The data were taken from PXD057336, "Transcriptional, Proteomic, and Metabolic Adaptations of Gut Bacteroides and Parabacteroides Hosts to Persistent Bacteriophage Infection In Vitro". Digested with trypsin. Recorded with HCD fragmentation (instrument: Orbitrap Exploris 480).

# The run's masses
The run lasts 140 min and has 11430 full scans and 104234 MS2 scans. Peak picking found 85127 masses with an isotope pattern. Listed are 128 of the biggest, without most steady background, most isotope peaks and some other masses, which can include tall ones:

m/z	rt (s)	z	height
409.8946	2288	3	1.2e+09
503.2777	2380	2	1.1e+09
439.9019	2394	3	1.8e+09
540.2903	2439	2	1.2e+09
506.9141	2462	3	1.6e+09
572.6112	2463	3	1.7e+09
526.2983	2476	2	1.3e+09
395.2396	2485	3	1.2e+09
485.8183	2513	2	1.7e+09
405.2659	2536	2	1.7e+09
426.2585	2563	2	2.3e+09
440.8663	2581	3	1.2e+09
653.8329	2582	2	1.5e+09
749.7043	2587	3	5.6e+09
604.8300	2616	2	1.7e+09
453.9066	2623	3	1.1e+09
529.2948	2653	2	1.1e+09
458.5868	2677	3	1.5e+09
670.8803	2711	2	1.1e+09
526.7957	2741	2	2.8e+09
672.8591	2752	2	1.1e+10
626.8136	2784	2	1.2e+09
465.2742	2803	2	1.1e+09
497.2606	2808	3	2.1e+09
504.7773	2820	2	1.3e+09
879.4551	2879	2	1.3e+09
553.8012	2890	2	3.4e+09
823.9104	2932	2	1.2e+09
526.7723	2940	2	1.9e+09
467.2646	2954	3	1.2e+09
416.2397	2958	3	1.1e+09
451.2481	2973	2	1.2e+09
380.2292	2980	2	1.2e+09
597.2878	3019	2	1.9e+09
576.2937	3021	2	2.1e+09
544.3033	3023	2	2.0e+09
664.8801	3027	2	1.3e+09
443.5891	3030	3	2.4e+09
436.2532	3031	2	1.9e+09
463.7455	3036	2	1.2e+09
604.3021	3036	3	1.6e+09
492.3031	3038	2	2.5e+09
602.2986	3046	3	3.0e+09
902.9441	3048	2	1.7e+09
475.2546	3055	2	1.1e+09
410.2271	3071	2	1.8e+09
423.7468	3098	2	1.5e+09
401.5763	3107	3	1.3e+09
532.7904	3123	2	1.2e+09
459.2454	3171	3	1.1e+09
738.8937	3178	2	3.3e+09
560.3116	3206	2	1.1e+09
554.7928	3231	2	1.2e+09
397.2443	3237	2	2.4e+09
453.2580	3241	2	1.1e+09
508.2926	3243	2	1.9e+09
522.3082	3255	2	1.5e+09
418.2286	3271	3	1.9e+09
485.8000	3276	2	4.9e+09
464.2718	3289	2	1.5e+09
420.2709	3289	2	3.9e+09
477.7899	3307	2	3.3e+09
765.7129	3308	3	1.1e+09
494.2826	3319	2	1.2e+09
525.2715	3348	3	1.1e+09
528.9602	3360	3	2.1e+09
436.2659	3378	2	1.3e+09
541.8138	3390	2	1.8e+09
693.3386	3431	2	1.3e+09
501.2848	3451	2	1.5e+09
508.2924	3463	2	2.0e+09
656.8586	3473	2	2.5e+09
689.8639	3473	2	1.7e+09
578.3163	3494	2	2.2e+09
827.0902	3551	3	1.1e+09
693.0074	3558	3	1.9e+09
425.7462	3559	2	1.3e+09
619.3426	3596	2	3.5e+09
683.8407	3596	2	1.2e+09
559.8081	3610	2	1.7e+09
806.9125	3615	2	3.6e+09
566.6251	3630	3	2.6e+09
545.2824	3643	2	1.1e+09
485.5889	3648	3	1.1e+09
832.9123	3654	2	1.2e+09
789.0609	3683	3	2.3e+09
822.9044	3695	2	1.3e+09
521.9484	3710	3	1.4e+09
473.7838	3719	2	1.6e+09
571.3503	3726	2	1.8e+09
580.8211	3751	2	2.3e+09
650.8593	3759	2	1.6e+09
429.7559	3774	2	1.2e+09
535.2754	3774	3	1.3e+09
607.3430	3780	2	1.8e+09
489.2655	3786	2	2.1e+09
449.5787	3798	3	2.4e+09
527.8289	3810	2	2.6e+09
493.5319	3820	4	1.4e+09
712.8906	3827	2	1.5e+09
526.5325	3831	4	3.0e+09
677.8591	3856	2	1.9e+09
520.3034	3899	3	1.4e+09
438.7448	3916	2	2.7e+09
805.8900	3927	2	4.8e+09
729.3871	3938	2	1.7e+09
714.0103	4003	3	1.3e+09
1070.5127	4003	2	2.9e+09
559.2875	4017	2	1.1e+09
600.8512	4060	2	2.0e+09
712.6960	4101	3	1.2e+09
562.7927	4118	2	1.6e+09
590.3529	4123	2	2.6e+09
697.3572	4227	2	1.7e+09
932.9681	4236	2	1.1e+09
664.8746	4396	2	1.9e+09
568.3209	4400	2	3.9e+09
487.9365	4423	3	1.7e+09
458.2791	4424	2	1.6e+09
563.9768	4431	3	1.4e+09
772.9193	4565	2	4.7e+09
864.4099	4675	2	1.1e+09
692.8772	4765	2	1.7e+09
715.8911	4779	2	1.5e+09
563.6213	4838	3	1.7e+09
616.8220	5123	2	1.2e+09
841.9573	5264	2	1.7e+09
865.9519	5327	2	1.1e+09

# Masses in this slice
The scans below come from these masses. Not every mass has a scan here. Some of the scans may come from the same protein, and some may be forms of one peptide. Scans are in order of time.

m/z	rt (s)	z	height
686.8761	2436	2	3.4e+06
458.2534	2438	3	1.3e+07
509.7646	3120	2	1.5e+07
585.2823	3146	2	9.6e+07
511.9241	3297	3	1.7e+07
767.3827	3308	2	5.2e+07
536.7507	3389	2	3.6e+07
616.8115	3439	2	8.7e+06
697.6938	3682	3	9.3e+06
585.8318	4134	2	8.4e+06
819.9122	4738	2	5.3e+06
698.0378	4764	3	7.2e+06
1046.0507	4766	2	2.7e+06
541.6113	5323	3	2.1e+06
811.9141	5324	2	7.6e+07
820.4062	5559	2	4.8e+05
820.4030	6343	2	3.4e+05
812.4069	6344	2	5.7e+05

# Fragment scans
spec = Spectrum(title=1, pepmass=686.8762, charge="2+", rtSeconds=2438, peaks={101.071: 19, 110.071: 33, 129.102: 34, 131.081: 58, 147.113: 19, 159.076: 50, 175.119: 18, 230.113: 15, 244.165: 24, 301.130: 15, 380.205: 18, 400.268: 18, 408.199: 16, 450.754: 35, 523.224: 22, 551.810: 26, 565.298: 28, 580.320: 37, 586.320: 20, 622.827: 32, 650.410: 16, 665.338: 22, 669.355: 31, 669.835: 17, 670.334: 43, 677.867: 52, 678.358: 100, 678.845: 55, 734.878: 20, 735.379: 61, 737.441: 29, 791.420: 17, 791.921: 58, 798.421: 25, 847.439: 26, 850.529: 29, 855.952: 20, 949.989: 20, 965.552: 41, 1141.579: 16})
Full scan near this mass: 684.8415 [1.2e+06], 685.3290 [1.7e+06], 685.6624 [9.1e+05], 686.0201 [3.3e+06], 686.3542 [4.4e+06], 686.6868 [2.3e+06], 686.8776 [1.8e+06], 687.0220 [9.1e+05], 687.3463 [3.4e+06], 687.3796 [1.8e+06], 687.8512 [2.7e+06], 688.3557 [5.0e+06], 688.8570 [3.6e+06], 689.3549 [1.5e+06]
Putative peptide: GGVGHDLSHIRPK (secure, 99%)
Ion assignments: prec-NH3++ = 678.358, prec-H2O++ = 677.867, y_8 = 965.552, y_10++ = 580.320, y_1-H2O = 129.102, imm H = 110.071, y_6 = 737.441, y_7 = 850.529, b_11++ = 565.298, y_9++ = 551.810, y_2 = 244.165, b_6 = 523.224, y_1 = 147.113, a_5 = 380.205, y_3 = 400.268, b_5 = 408.199, y_5 = 650.410

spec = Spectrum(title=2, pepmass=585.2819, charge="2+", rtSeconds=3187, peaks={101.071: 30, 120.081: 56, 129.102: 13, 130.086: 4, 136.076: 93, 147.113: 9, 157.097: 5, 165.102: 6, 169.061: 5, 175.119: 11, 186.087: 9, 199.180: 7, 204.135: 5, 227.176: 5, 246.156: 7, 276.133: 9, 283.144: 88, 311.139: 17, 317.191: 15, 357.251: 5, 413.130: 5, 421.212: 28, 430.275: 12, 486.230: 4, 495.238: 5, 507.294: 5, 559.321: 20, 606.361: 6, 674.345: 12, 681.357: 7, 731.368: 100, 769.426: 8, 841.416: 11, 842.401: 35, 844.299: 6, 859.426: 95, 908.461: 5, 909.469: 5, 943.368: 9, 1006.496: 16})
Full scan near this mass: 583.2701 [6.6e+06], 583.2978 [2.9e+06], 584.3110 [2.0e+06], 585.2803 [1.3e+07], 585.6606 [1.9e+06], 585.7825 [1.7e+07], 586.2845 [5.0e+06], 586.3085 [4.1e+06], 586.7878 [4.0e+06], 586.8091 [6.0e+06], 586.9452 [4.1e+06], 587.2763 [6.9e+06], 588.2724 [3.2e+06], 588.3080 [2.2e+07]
Putative peptide: YFQGDELAAR (secure, 99%)
Ion assignments: y_7 = 731.368, y_8 = 859.426, imm Y = 136.076, a_2 = 283.144, imm F = 120.081, y_8-NH3 = 842.401, imm Q = 101.071, y_8-H2O++ = 421.212, y_5 = 559.321, b_2 = 311.139, y_9 = 1006.496, y_3 = 317.191, y_6 = 674.345, y_4 = 430.275, y_1 = 175.119, y_8-H2O = 841.416, int(QG) = 186.087, int(FQ) = 276.133, y_2 = 246.156, y_9-NH3++ = 495.238

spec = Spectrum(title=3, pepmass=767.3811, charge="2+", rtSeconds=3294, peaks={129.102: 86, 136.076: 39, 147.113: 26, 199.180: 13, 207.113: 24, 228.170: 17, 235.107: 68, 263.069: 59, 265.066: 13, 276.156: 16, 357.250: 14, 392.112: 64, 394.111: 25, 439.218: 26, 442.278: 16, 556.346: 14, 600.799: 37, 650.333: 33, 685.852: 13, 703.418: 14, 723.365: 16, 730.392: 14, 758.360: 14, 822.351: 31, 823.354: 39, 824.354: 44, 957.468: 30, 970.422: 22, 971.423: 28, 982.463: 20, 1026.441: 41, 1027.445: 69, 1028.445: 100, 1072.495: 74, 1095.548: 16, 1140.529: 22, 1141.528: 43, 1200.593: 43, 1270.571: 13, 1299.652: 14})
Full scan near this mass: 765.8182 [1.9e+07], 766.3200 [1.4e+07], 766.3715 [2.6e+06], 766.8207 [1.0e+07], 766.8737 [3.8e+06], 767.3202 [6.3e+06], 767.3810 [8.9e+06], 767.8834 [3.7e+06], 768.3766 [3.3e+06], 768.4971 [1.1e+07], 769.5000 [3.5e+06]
Putative peptide: YAVKDSFGNIYEK (secure, 99%)
Ion assignments: y_1-H2O = 129.102, y_9 = 1072.495, b_2 = 235.107, y_10 = 1200.593, imm Y = 136.076, y_10++ = 600.799, y_11++ = 650.333, y_8 = 957.468, y_1 = 147.113, y_3 = 439.218, a_2 = 207.113, b_9 = 982.463, y_2 = 276.156, y_6 = 723.365, b_10 = 1095.548, y_11 = 1299.652, y_12++ = 685.852

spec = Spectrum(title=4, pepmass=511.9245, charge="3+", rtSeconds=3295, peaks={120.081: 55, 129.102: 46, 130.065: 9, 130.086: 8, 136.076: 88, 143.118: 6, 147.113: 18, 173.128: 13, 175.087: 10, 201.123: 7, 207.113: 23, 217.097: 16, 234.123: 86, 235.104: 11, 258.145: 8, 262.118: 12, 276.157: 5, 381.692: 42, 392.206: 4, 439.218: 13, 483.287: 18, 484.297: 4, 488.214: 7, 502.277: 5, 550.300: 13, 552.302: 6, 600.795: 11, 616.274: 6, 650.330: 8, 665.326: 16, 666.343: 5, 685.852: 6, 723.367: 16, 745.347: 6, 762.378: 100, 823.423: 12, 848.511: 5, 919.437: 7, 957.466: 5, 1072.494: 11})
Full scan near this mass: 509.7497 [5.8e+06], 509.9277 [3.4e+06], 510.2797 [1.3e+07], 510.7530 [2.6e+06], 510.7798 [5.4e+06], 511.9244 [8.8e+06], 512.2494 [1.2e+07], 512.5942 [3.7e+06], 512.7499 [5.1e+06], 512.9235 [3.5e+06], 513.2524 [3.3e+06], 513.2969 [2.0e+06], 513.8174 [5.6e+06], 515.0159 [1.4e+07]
Same neutral mass as scan 3, in a different charge state and at about the same time. Shared peaks include scan 3's y_2, y_3, y_6, y_8, y_9, y_10++, y_11++ and y_12++.
Putative peptide: YAVKDSFGNIYEK (secure, 99%)
Ion assignments: imm Y = 136.076, imm F = 120.081, y_1-H2O = 129.102, a_2 = 207.113, y_1 = 147.113, b_2-H2O = 217.097, y_6 = 723.367, y_3 = 439.218, y_10++ = 600.795, y_9 = 1072.494, b_2 = 235.104, y_2-H2O = 258.145, y_1-NH3 = 130.086, y_11++ = 650.330, y_4 = 552.302, y_12++ = 685.852, y_5 = 666.343, y_2 = 276.157, y_8 = 957.466

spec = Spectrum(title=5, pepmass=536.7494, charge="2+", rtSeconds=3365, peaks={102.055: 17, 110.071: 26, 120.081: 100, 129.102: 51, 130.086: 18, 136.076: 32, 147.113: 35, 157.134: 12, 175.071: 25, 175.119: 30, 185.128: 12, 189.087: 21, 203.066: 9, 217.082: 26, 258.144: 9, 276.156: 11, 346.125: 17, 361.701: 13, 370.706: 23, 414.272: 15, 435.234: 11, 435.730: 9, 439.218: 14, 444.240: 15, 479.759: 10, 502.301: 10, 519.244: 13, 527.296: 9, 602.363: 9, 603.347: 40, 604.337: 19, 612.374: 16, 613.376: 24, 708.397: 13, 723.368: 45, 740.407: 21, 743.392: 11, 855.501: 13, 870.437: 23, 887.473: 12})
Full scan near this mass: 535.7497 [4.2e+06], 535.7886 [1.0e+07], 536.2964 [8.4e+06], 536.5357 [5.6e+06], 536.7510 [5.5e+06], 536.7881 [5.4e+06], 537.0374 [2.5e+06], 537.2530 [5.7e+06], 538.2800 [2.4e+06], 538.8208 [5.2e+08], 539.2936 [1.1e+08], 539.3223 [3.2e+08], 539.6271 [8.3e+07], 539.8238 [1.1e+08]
Against scan 3, this peptide measures about 461.26 Da lighter. Shared peaks include scan 3's y_1, y_2, y_3 and y_6.
Putative peptide: DSFGNIYEK (secure, 99%)
Ion assignments: imm F = 120.081, y_1-H2O = 129.102, y_6 = 723.368, y_1 = 147.113, imm Y = 136.076, a_2 = 175.071, y_7 = 870.437, y_1-NH3 = 130.086, imm E = 102.055, y_3 = 439.218, y_2 = 276.156, b_2 = 203.066, y_2-H2O = 258.144

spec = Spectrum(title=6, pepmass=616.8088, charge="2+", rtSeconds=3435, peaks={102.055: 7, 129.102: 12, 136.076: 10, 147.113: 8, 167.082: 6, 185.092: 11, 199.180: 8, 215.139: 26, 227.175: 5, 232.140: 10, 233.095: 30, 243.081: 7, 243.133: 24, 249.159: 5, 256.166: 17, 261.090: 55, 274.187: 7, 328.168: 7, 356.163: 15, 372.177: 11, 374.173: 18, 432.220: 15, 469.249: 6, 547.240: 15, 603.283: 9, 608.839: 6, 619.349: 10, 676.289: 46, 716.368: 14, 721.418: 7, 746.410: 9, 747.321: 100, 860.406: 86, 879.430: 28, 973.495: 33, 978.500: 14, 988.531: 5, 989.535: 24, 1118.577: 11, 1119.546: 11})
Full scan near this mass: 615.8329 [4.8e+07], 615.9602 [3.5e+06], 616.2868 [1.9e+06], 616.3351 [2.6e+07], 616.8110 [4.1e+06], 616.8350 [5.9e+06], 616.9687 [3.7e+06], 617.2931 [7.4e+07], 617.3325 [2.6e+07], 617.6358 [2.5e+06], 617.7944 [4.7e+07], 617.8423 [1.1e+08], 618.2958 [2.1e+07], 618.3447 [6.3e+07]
Putative peptide: IDEEQVQLMK (probable, 90%)
Ion assignments: y_1-H2O = 129.102, y_9 = 1119.546, y_6 = 746.410, y_1 = 147.113, imm E = 102.055
Probably mixed in: EMILAEDAEGR (2+, m/z 617.29): y_2 = 232.140, b_2 = 261.090, b_3 = 374.173, y_4 = 432.220, y_6 = 676.289, y_7 = 747.321, y_8 = 860.406, y_9 = 973.495

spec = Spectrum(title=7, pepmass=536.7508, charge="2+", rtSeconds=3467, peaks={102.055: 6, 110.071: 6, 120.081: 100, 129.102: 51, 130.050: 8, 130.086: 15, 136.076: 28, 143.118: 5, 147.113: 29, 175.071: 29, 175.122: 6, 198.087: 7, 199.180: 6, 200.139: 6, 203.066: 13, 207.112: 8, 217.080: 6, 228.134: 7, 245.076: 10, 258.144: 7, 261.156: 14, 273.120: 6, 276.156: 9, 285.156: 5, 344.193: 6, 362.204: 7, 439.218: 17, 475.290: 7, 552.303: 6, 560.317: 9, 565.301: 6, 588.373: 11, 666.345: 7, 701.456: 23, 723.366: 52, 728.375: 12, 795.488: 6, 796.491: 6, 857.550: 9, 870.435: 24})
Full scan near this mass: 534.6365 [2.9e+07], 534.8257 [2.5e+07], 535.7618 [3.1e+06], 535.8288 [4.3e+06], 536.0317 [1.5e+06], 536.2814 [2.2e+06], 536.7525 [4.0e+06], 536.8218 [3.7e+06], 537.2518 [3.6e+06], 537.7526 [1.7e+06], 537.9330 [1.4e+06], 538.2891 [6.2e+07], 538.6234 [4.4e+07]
Same precursor as scan 5, but 2 min later. Recurring here: scan 5's b_2, y_1, y_2, y_3, y_6 and y_7.
Putative peptide: DSFGNIYEK (secure, 99%)
Ion assignments: imm F = 120.081, y_6 = 723.366, y_1-H2O = 129.102, y_1 = 147.113, a_2 = 175.071, imm Y = 136.076, y_7 = 870.435, y_3 = 439.218, y_1-NH3 = 130.086, b_2 = 203.066, y_2 = 276.156, y_2-H2O = 258.144, int(NI) = 228.134, y_5 = 666.345, imm E = 102.055, int(NI-CO) = 200.139, y_4 = 552.303, int(GNI) = 285.156

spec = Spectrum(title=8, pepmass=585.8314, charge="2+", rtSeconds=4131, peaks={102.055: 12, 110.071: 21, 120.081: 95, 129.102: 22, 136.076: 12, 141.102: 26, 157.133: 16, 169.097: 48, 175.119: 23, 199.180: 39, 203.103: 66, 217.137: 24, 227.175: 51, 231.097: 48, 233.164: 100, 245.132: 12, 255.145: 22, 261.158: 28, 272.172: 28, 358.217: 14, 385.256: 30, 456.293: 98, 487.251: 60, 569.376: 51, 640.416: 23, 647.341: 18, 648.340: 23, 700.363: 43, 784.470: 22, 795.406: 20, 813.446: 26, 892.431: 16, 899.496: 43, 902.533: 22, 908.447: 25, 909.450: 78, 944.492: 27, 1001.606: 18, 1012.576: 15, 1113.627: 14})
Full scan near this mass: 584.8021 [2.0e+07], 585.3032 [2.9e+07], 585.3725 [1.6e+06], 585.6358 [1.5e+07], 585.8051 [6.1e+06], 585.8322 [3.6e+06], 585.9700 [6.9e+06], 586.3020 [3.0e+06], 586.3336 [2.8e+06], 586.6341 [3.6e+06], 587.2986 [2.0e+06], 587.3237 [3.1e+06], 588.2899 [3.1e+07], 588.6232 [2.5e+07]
Putative peptide: ILMLGGVPENK (secure, 99%)
Ion assignments: y_4 = 487.251, b_2 = 227.175, y_7 = 700.363, a_2 = 199.180, y_2 = 261.158, y_9 = 944.492, y_8 = 813.446, y_1-H2O = 129.102, b_3 = 358.217, imm E = 102.055

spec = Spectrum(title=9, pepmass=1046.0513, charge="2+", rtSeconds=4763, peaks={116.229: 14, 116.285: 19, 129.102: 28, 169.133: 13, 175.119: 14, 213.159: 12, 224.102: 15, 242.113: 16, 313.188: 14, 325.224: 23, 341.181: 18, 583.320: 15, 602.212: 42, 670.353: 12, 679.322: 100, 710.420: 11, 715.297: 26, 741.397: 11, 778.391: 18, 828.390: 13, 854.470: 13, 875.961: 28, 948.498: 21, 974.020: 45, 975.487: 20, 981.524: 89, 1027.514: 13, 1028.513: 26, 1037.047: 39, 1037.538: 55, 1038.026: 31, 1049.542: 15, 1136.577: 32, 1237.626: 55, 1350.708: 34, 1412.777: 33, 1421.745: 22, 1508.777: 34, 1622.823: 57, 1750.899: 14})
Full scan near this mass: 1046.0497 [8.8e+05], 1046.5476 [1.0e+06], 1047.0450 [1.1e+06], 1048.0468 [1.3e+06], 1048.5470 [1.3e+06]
Putative peptide: GSPVKNSALTSTGLVPFMER (secure, 99%)
Ion assignments: y_5 = 679.322, y_15 = 1622.823, prec-NH3++ = 1037.538, y_11 = 1237.626, y_18++ = 974.020, prec-H2O++ = 1037.047, y_14 = 1508.777, y_12 = 1350.708, b_15 = 1412.777, y_10 = 1136.577, y_16++ = 875.961, int(PVK) = 325.224, y_13 = 1421.745, y_8 = 948.498, b_4 = 341.181, y_6 = 778.391, b_3 = 242.113, b_3-H2O = 224.102, y_9 = 1049.542, b_6 = 583.320, y_16 = 1750.899, a_4 = 313.188, y_1 = 175.119, b_9 = 854.470, b_7 = 670.353, int(LV) = 213.159

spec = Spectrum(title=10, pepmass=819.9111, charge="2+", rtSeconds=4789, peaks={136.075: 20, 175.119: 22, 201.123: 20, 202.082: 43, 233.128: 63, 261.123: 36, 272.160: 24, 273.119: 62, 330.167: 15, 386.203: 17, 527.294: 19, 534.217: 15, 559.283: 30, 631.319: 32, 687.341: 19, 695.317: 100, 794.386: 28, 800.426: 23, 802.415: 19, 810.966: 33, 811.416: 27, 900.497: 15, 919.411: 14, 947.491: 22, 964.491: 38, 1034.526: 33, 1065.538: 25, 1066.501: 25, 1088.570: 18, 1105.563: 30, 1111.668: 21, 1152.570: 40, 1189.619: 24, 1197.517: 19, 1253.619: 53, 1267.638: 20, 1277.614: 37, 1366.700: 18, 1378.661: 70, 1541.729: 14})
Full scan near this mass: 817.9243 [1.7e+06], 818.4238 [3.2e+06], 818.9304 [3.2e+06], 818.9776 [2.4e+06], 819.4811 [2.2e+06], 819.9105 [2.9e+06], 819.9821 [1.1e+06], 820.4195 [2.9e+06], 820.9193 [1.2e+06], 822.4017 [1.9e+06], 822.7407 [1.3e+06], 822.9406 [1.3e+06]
Putative peptide: NSALTSTGLVPFM[+15.9949]ER (secure, 99%)
Ion assignments: y_5 = 695.317, b_3 = 273.119, y_11 = 1253.619, b_2 = 202.082, y_10 = 1152.570, y_8 = 964.491, y_5-CH4SO = 631.319, y_6 = 794.386, y_9 = 1065.538, int(SAL) = 272.160, y_11-CH4SO = 1189.619, y_1 = 175.119, y_12 = 1366.700, y_10-CH4SO = 1088.570, b_4 = 386.203, y_8-CH4SO = 900.497

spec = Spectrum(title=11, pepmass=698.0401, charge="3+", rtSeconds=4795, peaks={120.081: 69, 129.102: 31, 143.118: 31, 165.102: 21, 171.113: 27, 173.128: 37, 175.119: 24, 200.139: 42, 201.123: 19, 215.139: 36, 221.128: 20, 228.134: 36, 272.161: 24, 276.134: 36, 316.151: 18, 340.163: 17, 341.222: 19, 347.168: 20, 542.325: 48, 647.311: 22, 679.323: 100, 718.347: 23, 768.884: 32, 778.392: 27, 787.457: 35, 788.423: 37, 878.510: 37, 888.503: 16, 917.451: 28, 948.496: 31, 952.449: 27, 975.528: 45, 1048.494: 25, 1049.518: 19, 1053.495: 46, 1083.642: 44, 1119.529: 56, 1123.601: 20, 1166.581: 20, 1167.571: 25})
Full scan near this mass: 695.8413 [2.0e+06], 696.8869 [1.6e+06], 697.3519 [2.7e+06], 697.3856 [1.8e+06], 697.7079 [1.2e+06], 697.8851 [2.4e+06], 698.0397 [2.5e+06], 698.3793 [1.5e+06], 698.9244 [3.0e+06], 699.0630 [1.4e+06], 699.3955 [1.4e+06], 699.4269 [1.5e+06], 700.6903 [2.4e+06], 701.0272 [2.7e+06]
Putative peptide: GSPVKNSALTSTGLVPFMER as its M+1 isotope (uncertain, 60%)
Ion assignments: y_5 = 679.323, imm F = 120.081, y_8 = 948.496, y_6 = 778.392, int(SAL) = 272.161, y_1 = 175.119, y_5++ = 340.163

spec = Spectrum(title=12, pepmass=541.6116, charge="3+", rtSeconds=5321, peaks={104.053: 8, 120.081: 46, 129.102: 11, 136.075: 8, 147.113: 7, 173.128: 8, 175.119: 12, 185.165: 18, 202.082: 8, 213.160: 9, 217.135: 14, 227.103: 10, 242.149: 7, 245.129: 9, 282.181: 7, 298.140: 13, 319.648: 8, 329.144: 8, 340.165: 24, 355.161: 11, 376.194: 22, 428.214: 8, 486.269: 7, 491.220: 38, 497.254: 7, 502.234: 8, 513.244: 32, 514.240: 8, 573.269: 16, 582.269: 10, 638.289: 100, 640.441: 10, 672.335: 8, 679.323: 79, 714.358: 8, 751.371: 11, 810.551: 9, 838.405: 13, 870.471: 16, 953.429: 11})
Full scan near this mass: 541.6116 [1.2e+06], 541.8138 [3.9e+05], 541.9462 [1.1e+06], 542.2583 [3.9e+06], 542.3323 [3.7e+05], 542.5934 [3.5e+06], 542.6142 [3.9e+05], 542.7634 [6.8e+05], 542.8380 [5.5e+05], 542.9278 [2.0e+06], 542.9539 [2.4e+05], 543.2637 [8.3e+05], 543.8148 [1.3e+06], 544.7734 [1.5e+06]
Relative to scan 10, the neutral mass is about 15.99 Da lighter. The peaks in common include that scan's b_2 and y_1. Moved by the same mass: that scan's y_5 to 679.323.
Putative peptide: NSALTSTGLVPFMER (probable, 90%)
Ion assignments: y_5 = 679.323, imm F = 120.081, y_5++ = 340.165, y_1 = 175.119, y_4 = 582.269, b_2 = 202.082, imm M = 104.053
Probably mixed in: MLQEAVDSLFDNSR (3+, m/z 542.26): y_3 = 376.194, y_4 = 491.220, b_4 = 502.234, b_5 = 573.269, y_5 = 638.289, b_6 = 672.335, y_6 = 751.371, y_7 = 838.405, y_8 = 953.429

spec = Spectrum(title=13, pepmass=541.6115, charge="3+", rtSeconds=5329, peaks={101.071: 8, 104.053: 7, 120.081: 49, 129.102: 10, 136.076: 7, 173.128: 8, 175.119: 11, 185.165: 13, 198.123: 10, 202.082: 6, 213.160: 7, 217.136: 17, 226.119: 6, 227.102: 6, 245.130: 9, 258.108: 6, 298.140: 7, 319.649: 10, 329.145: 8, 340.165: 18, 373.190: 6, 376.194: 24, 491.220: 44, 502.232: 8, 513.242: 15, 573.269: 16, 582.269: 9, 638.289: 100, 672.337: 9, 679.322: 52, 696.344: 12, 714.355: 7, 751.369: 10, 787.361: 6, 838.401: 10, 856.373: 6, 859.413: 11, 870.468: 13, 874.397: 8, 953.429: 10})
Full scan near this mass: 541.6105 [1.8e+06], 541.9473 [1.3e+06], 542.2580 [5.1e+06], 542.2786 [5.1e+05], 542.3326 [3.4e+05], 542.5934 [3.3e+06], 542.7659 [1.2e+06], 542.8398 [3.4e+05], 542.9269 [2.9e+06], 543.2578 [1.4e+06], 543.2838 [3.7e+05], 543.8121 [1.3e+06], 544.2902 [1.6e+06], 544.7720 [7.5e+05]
The same precursor as scan 12 and at about the same time. Recurring here: scan 12's b_2, y_1, y_4, y_5 and y_5++.
Putative peptide: NSALTSTGLVPFMER (probable, 90%)
Ion assignments: y_5 = 679.322, imm F = 120.081, y_5++ = 340.165, y_1 = 175.119, y_4 = 582.269, imm M = 104.053, b_2 = 202.082
Probably mixed in: MLQEAVDSLFDNSR (3+, m/z 542.26): b_2 = 245.130, b_3 = 373.190, y_3 = 376.194, y_4 = 491.220, b_4 = 502.232, b_5 = 573.269, y_5 = 638.289, b_6 = 672.337, y_6 = 751.369, b_7 = 787.361, y_7 = 838.401, b_8 = 874.397, y_8 = 953.429

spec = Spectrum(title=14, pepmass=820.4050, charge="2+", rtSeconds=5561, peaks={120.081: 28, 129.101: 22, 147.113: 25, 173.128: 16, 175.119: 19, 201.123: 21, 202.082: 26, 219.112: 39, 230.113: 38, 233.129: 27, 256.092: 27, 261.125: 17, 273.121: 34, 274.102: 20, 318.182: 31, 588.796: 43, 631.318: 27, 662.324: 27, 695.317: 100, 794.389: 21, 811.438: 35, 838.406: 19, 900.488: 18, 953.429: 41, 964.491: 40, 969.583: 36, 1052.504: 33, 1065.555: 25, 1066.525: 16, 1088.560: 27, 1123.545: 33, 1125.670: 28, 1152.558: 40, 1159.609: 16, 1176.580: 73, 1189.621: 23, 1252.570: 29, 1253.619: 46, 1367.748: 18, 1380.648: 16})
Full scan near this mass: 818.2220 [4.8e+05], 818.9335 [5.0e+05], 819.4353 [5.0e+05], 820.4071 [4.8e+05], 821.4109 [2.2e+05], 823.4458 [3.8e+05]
Against scan 10, the neutral mass is about 0.99 Da heavier. Recurring here: scan 10's y_1, y_5, y_6, y_8, y_9, y_10 and y_11. Shifted by that mass: that scan's b_3 to 274.102.
Putative peptide: N[+0.9840]SALTSTGLVPFM[+15.9949]ER (favoured, 75%); or NSALTSTGLVPFM[+15.9949]ER as its M+1 isotope (outside chance, 5%)
Ion assignments (best match): y_5 = 695.317, y_11 = 1253.619, y_10 = 1152.558, y_8 = 964.491, imm F = 120.081, b_3-H2O = 256.092, y_5-CH4SO = 631.318, y_9 = 1065.555, b_12 = 1189.621, y_6 = 794.389, b_3 = 274.102, y_1 = 175.119, y_8-CH4SO = 900.488

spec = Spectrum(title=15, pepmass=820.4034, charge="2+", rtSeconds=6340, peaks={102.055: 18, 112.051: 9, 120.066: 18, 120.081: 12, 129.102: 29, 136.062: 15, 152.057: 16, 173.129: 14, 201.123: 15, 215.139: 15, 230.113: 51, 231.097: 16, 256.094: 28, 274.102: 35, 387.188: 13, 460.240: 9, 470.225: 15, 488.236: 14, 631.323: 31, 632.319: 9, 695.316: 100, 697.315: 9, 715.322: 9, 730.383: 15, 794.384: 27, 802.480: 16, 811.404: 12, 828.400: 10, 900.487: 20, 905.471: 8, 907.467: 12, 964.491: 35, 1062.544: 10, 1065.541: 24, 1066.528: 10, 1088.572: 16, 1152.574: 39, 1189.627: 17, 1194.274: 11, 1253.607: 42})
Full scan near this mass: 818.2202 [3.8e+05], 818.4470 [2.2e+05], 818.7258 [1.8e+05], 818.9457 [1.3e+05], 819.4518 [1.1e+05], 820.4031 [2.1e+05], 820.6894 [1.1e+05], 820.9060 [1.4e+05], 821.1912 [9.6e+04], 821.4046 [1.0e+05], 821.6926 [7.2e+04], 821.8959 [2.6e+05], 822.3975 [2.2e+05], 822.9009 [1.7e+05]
Compared with scan 10, this peptide measures about 0.98 Da heavier. Shared peaks include scan 10's y_5, y_6, y_8, y_9, y_10 and y_11. Moved by the same mass: that scan's b_3 to 274.102, b_4 to 387.188.
Putative peptide: N[+0.9840]SALTSTGLVPFM[+15.9949]ER (secure, 99%)
Ion assignments: y_5 = 695.316, y_11 = 1253.607, y_10 = 1152.574, y_8 = 964.491, b_3 = 274.102, y_5-CH4SO = 631.323, b_3-H2O = 256.094, y_6 = 794.384, y_9 = 1065.541, y_8-CH4SO = 900.487, imm E = 102.055, y_11-CH4SO = 1189.627, y_10-CH4SO = 1088.572, y_6-CH4SO = 730.383, b_5-H2O = 470.225, int(LT) = 215.139, b_5 = 488.236, b_4 = 387.188, y_7 = 907.467, imm F = 120.081, prec-H2O++ = 811.404, b_9-H2O = 828.400, a_5 = 460.240, b_8-H2O = 715.322

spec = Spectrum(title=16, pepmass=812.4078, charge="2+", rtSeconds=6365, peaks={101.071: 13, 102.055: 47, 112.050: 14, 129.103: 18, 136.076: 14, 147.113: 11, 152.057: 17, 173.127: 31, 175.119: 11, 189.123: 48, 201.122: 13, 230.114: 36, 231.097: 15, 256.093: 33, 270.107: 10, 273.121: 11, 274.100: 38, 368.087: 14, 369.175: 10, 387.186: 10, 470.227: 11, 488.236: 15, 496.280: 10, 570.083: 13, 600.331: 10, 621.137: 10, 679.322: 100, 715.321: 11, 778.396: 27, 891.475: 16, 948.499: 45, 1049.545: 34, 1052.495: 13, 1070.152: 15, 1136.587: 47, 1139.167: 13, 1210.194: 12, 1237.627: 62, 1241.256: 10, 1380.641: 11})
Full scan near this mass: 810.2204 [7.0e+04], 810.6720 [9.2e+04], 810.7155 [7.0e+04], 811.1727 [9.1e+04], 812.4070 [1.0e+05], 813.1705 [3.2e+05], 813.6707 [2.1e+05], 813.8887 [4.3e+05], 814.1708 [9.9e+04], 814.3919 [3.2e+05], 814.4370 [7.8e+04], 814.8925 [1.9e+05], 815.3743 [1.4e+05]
Compared with scan 15, this peptide measures about 15.99 Da lighter. Shared peaks include scan 15's b_3, b_4 and b_5. Shifted by that mass: scan 15's y_5 to 679.322, y_6 to 778.396, y_7 to 891.475, y_8 to 948.499, y_9 to 1049.545.
Putative peptide: N[+0.9840]SALTSTGLVPFMER (secure, 98%)
Ion assignments: y_5 = 679.322, y_11 = 1237.627, y_10 = 1136.587, imm E = 102.055, y_8 = 948.499, b_3 = 274.100, y_9 = 1049.545, b_3-H2O = 256.093, y_6 = 778.396, y_7 = 891.475, b_5 = 488.236, b_5-H2O = 470.227, b_8-H2O = 715.321, y_1 = 175.119, b_4-H2O = 369.175, b_4 = 387.186

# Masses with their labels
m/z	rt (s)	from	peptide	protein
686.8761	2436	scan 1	GGVGHDLSHIRPK	Vitamin B12-dependent ribonucleotide reductase (A0A3E4KYZ8)
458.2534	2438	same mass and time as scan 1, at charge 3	GGVGHDLSHIRPK	Vitamin B12-dependent ribonucleotide reductase (A0A3E4KYZ8)
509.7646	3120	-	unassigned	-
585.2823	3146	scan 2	YFQGDELAAR	Vitamin B12-dependent ribonucleotide reductase (A0A3E4KYZ8)
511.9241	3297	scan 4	YAVKDSFGNIYEK	Vitamin B12-dependent ribonucleotide reductase (A0A3E4KYZ8)
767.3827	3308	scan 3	YAVKDSFGNIYEK	Vitamin B12-dependent ribonucleotide reductase (A0A3E4KYZ8)
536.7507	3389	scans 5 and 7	DSFGNIYEK	Vitamin B12-dependent ribonucleotide reductase (A0A3E4KYZ8)
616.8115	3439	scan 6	IDEEQVQLMK	Vitamin B12-dependent ribonucleotide reductase (A0A3E4KYZ8)
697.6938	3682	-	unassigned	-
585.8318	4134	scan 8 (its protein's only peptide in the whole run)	ILMLGGVPENK	dps (rests on one peptide)
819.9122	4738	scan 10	NSALTSTGLVPFM[+15.9949]ER	Vitamin B12-dependent ribonucleotide reductase (A0A3E4KYZ8)
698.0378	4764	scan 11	GSPVKNSALTSTGLVPFMER as its M+1 isotope (uncertain)	Vitamin B12-dependent ribonucleotide reductase (A0A3E4KYZ8), if the peptide is right
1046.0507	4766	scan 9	GSPVKNSALTSTGLVPFMER	Vitamin B12-dependent ribonucleotide reductase (A0A3E4KYZ8)
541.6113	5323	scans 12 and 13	NSALTSTGLVPFMER	Vitamin B12-dependent ribonucleotide reductase (A0A3E4KYZ8)
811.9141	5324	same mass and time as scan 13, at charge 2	NSALTSTGLVPFMER	Vitamin B12-dependent ribonucleotide reductase (A0A3E4KYZ8)
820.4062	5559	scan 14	N[+0.9840]SALTSTGLVPFM[+15.9949]ER (uncertain)	Vitamin B12-dependent ribonucleotide reductase (A0A3E4KYZ8), if the peptide is right
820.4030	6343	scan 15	N[+0.9840]SALTSTGLVPFM[+15.9949]ER	Vitamin B12-dependent ribonucleotide reductase (A0A3E4KYZ8)
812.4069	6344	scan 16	N[+0.9840]SALTSTGLVPFMER	Vitamin B12-dependent ribonucleotide reductase (A0A3E4KYZ8)

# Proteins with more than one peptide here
- Scans 1, 2, 3, 4, 5, 6, 7, 9, 10, 12, 13, 15 and 16: 7 peptides of Vitamin B12-dependent ribonucleotide reductase (DWX27_15670, A0A3E4KYZ8, Bacteroides intestinalis). These scans cover residues 18-27, 33-45, 124-133 and 136-168 of its 845 residues. Scans 11 and 14 may belong here too.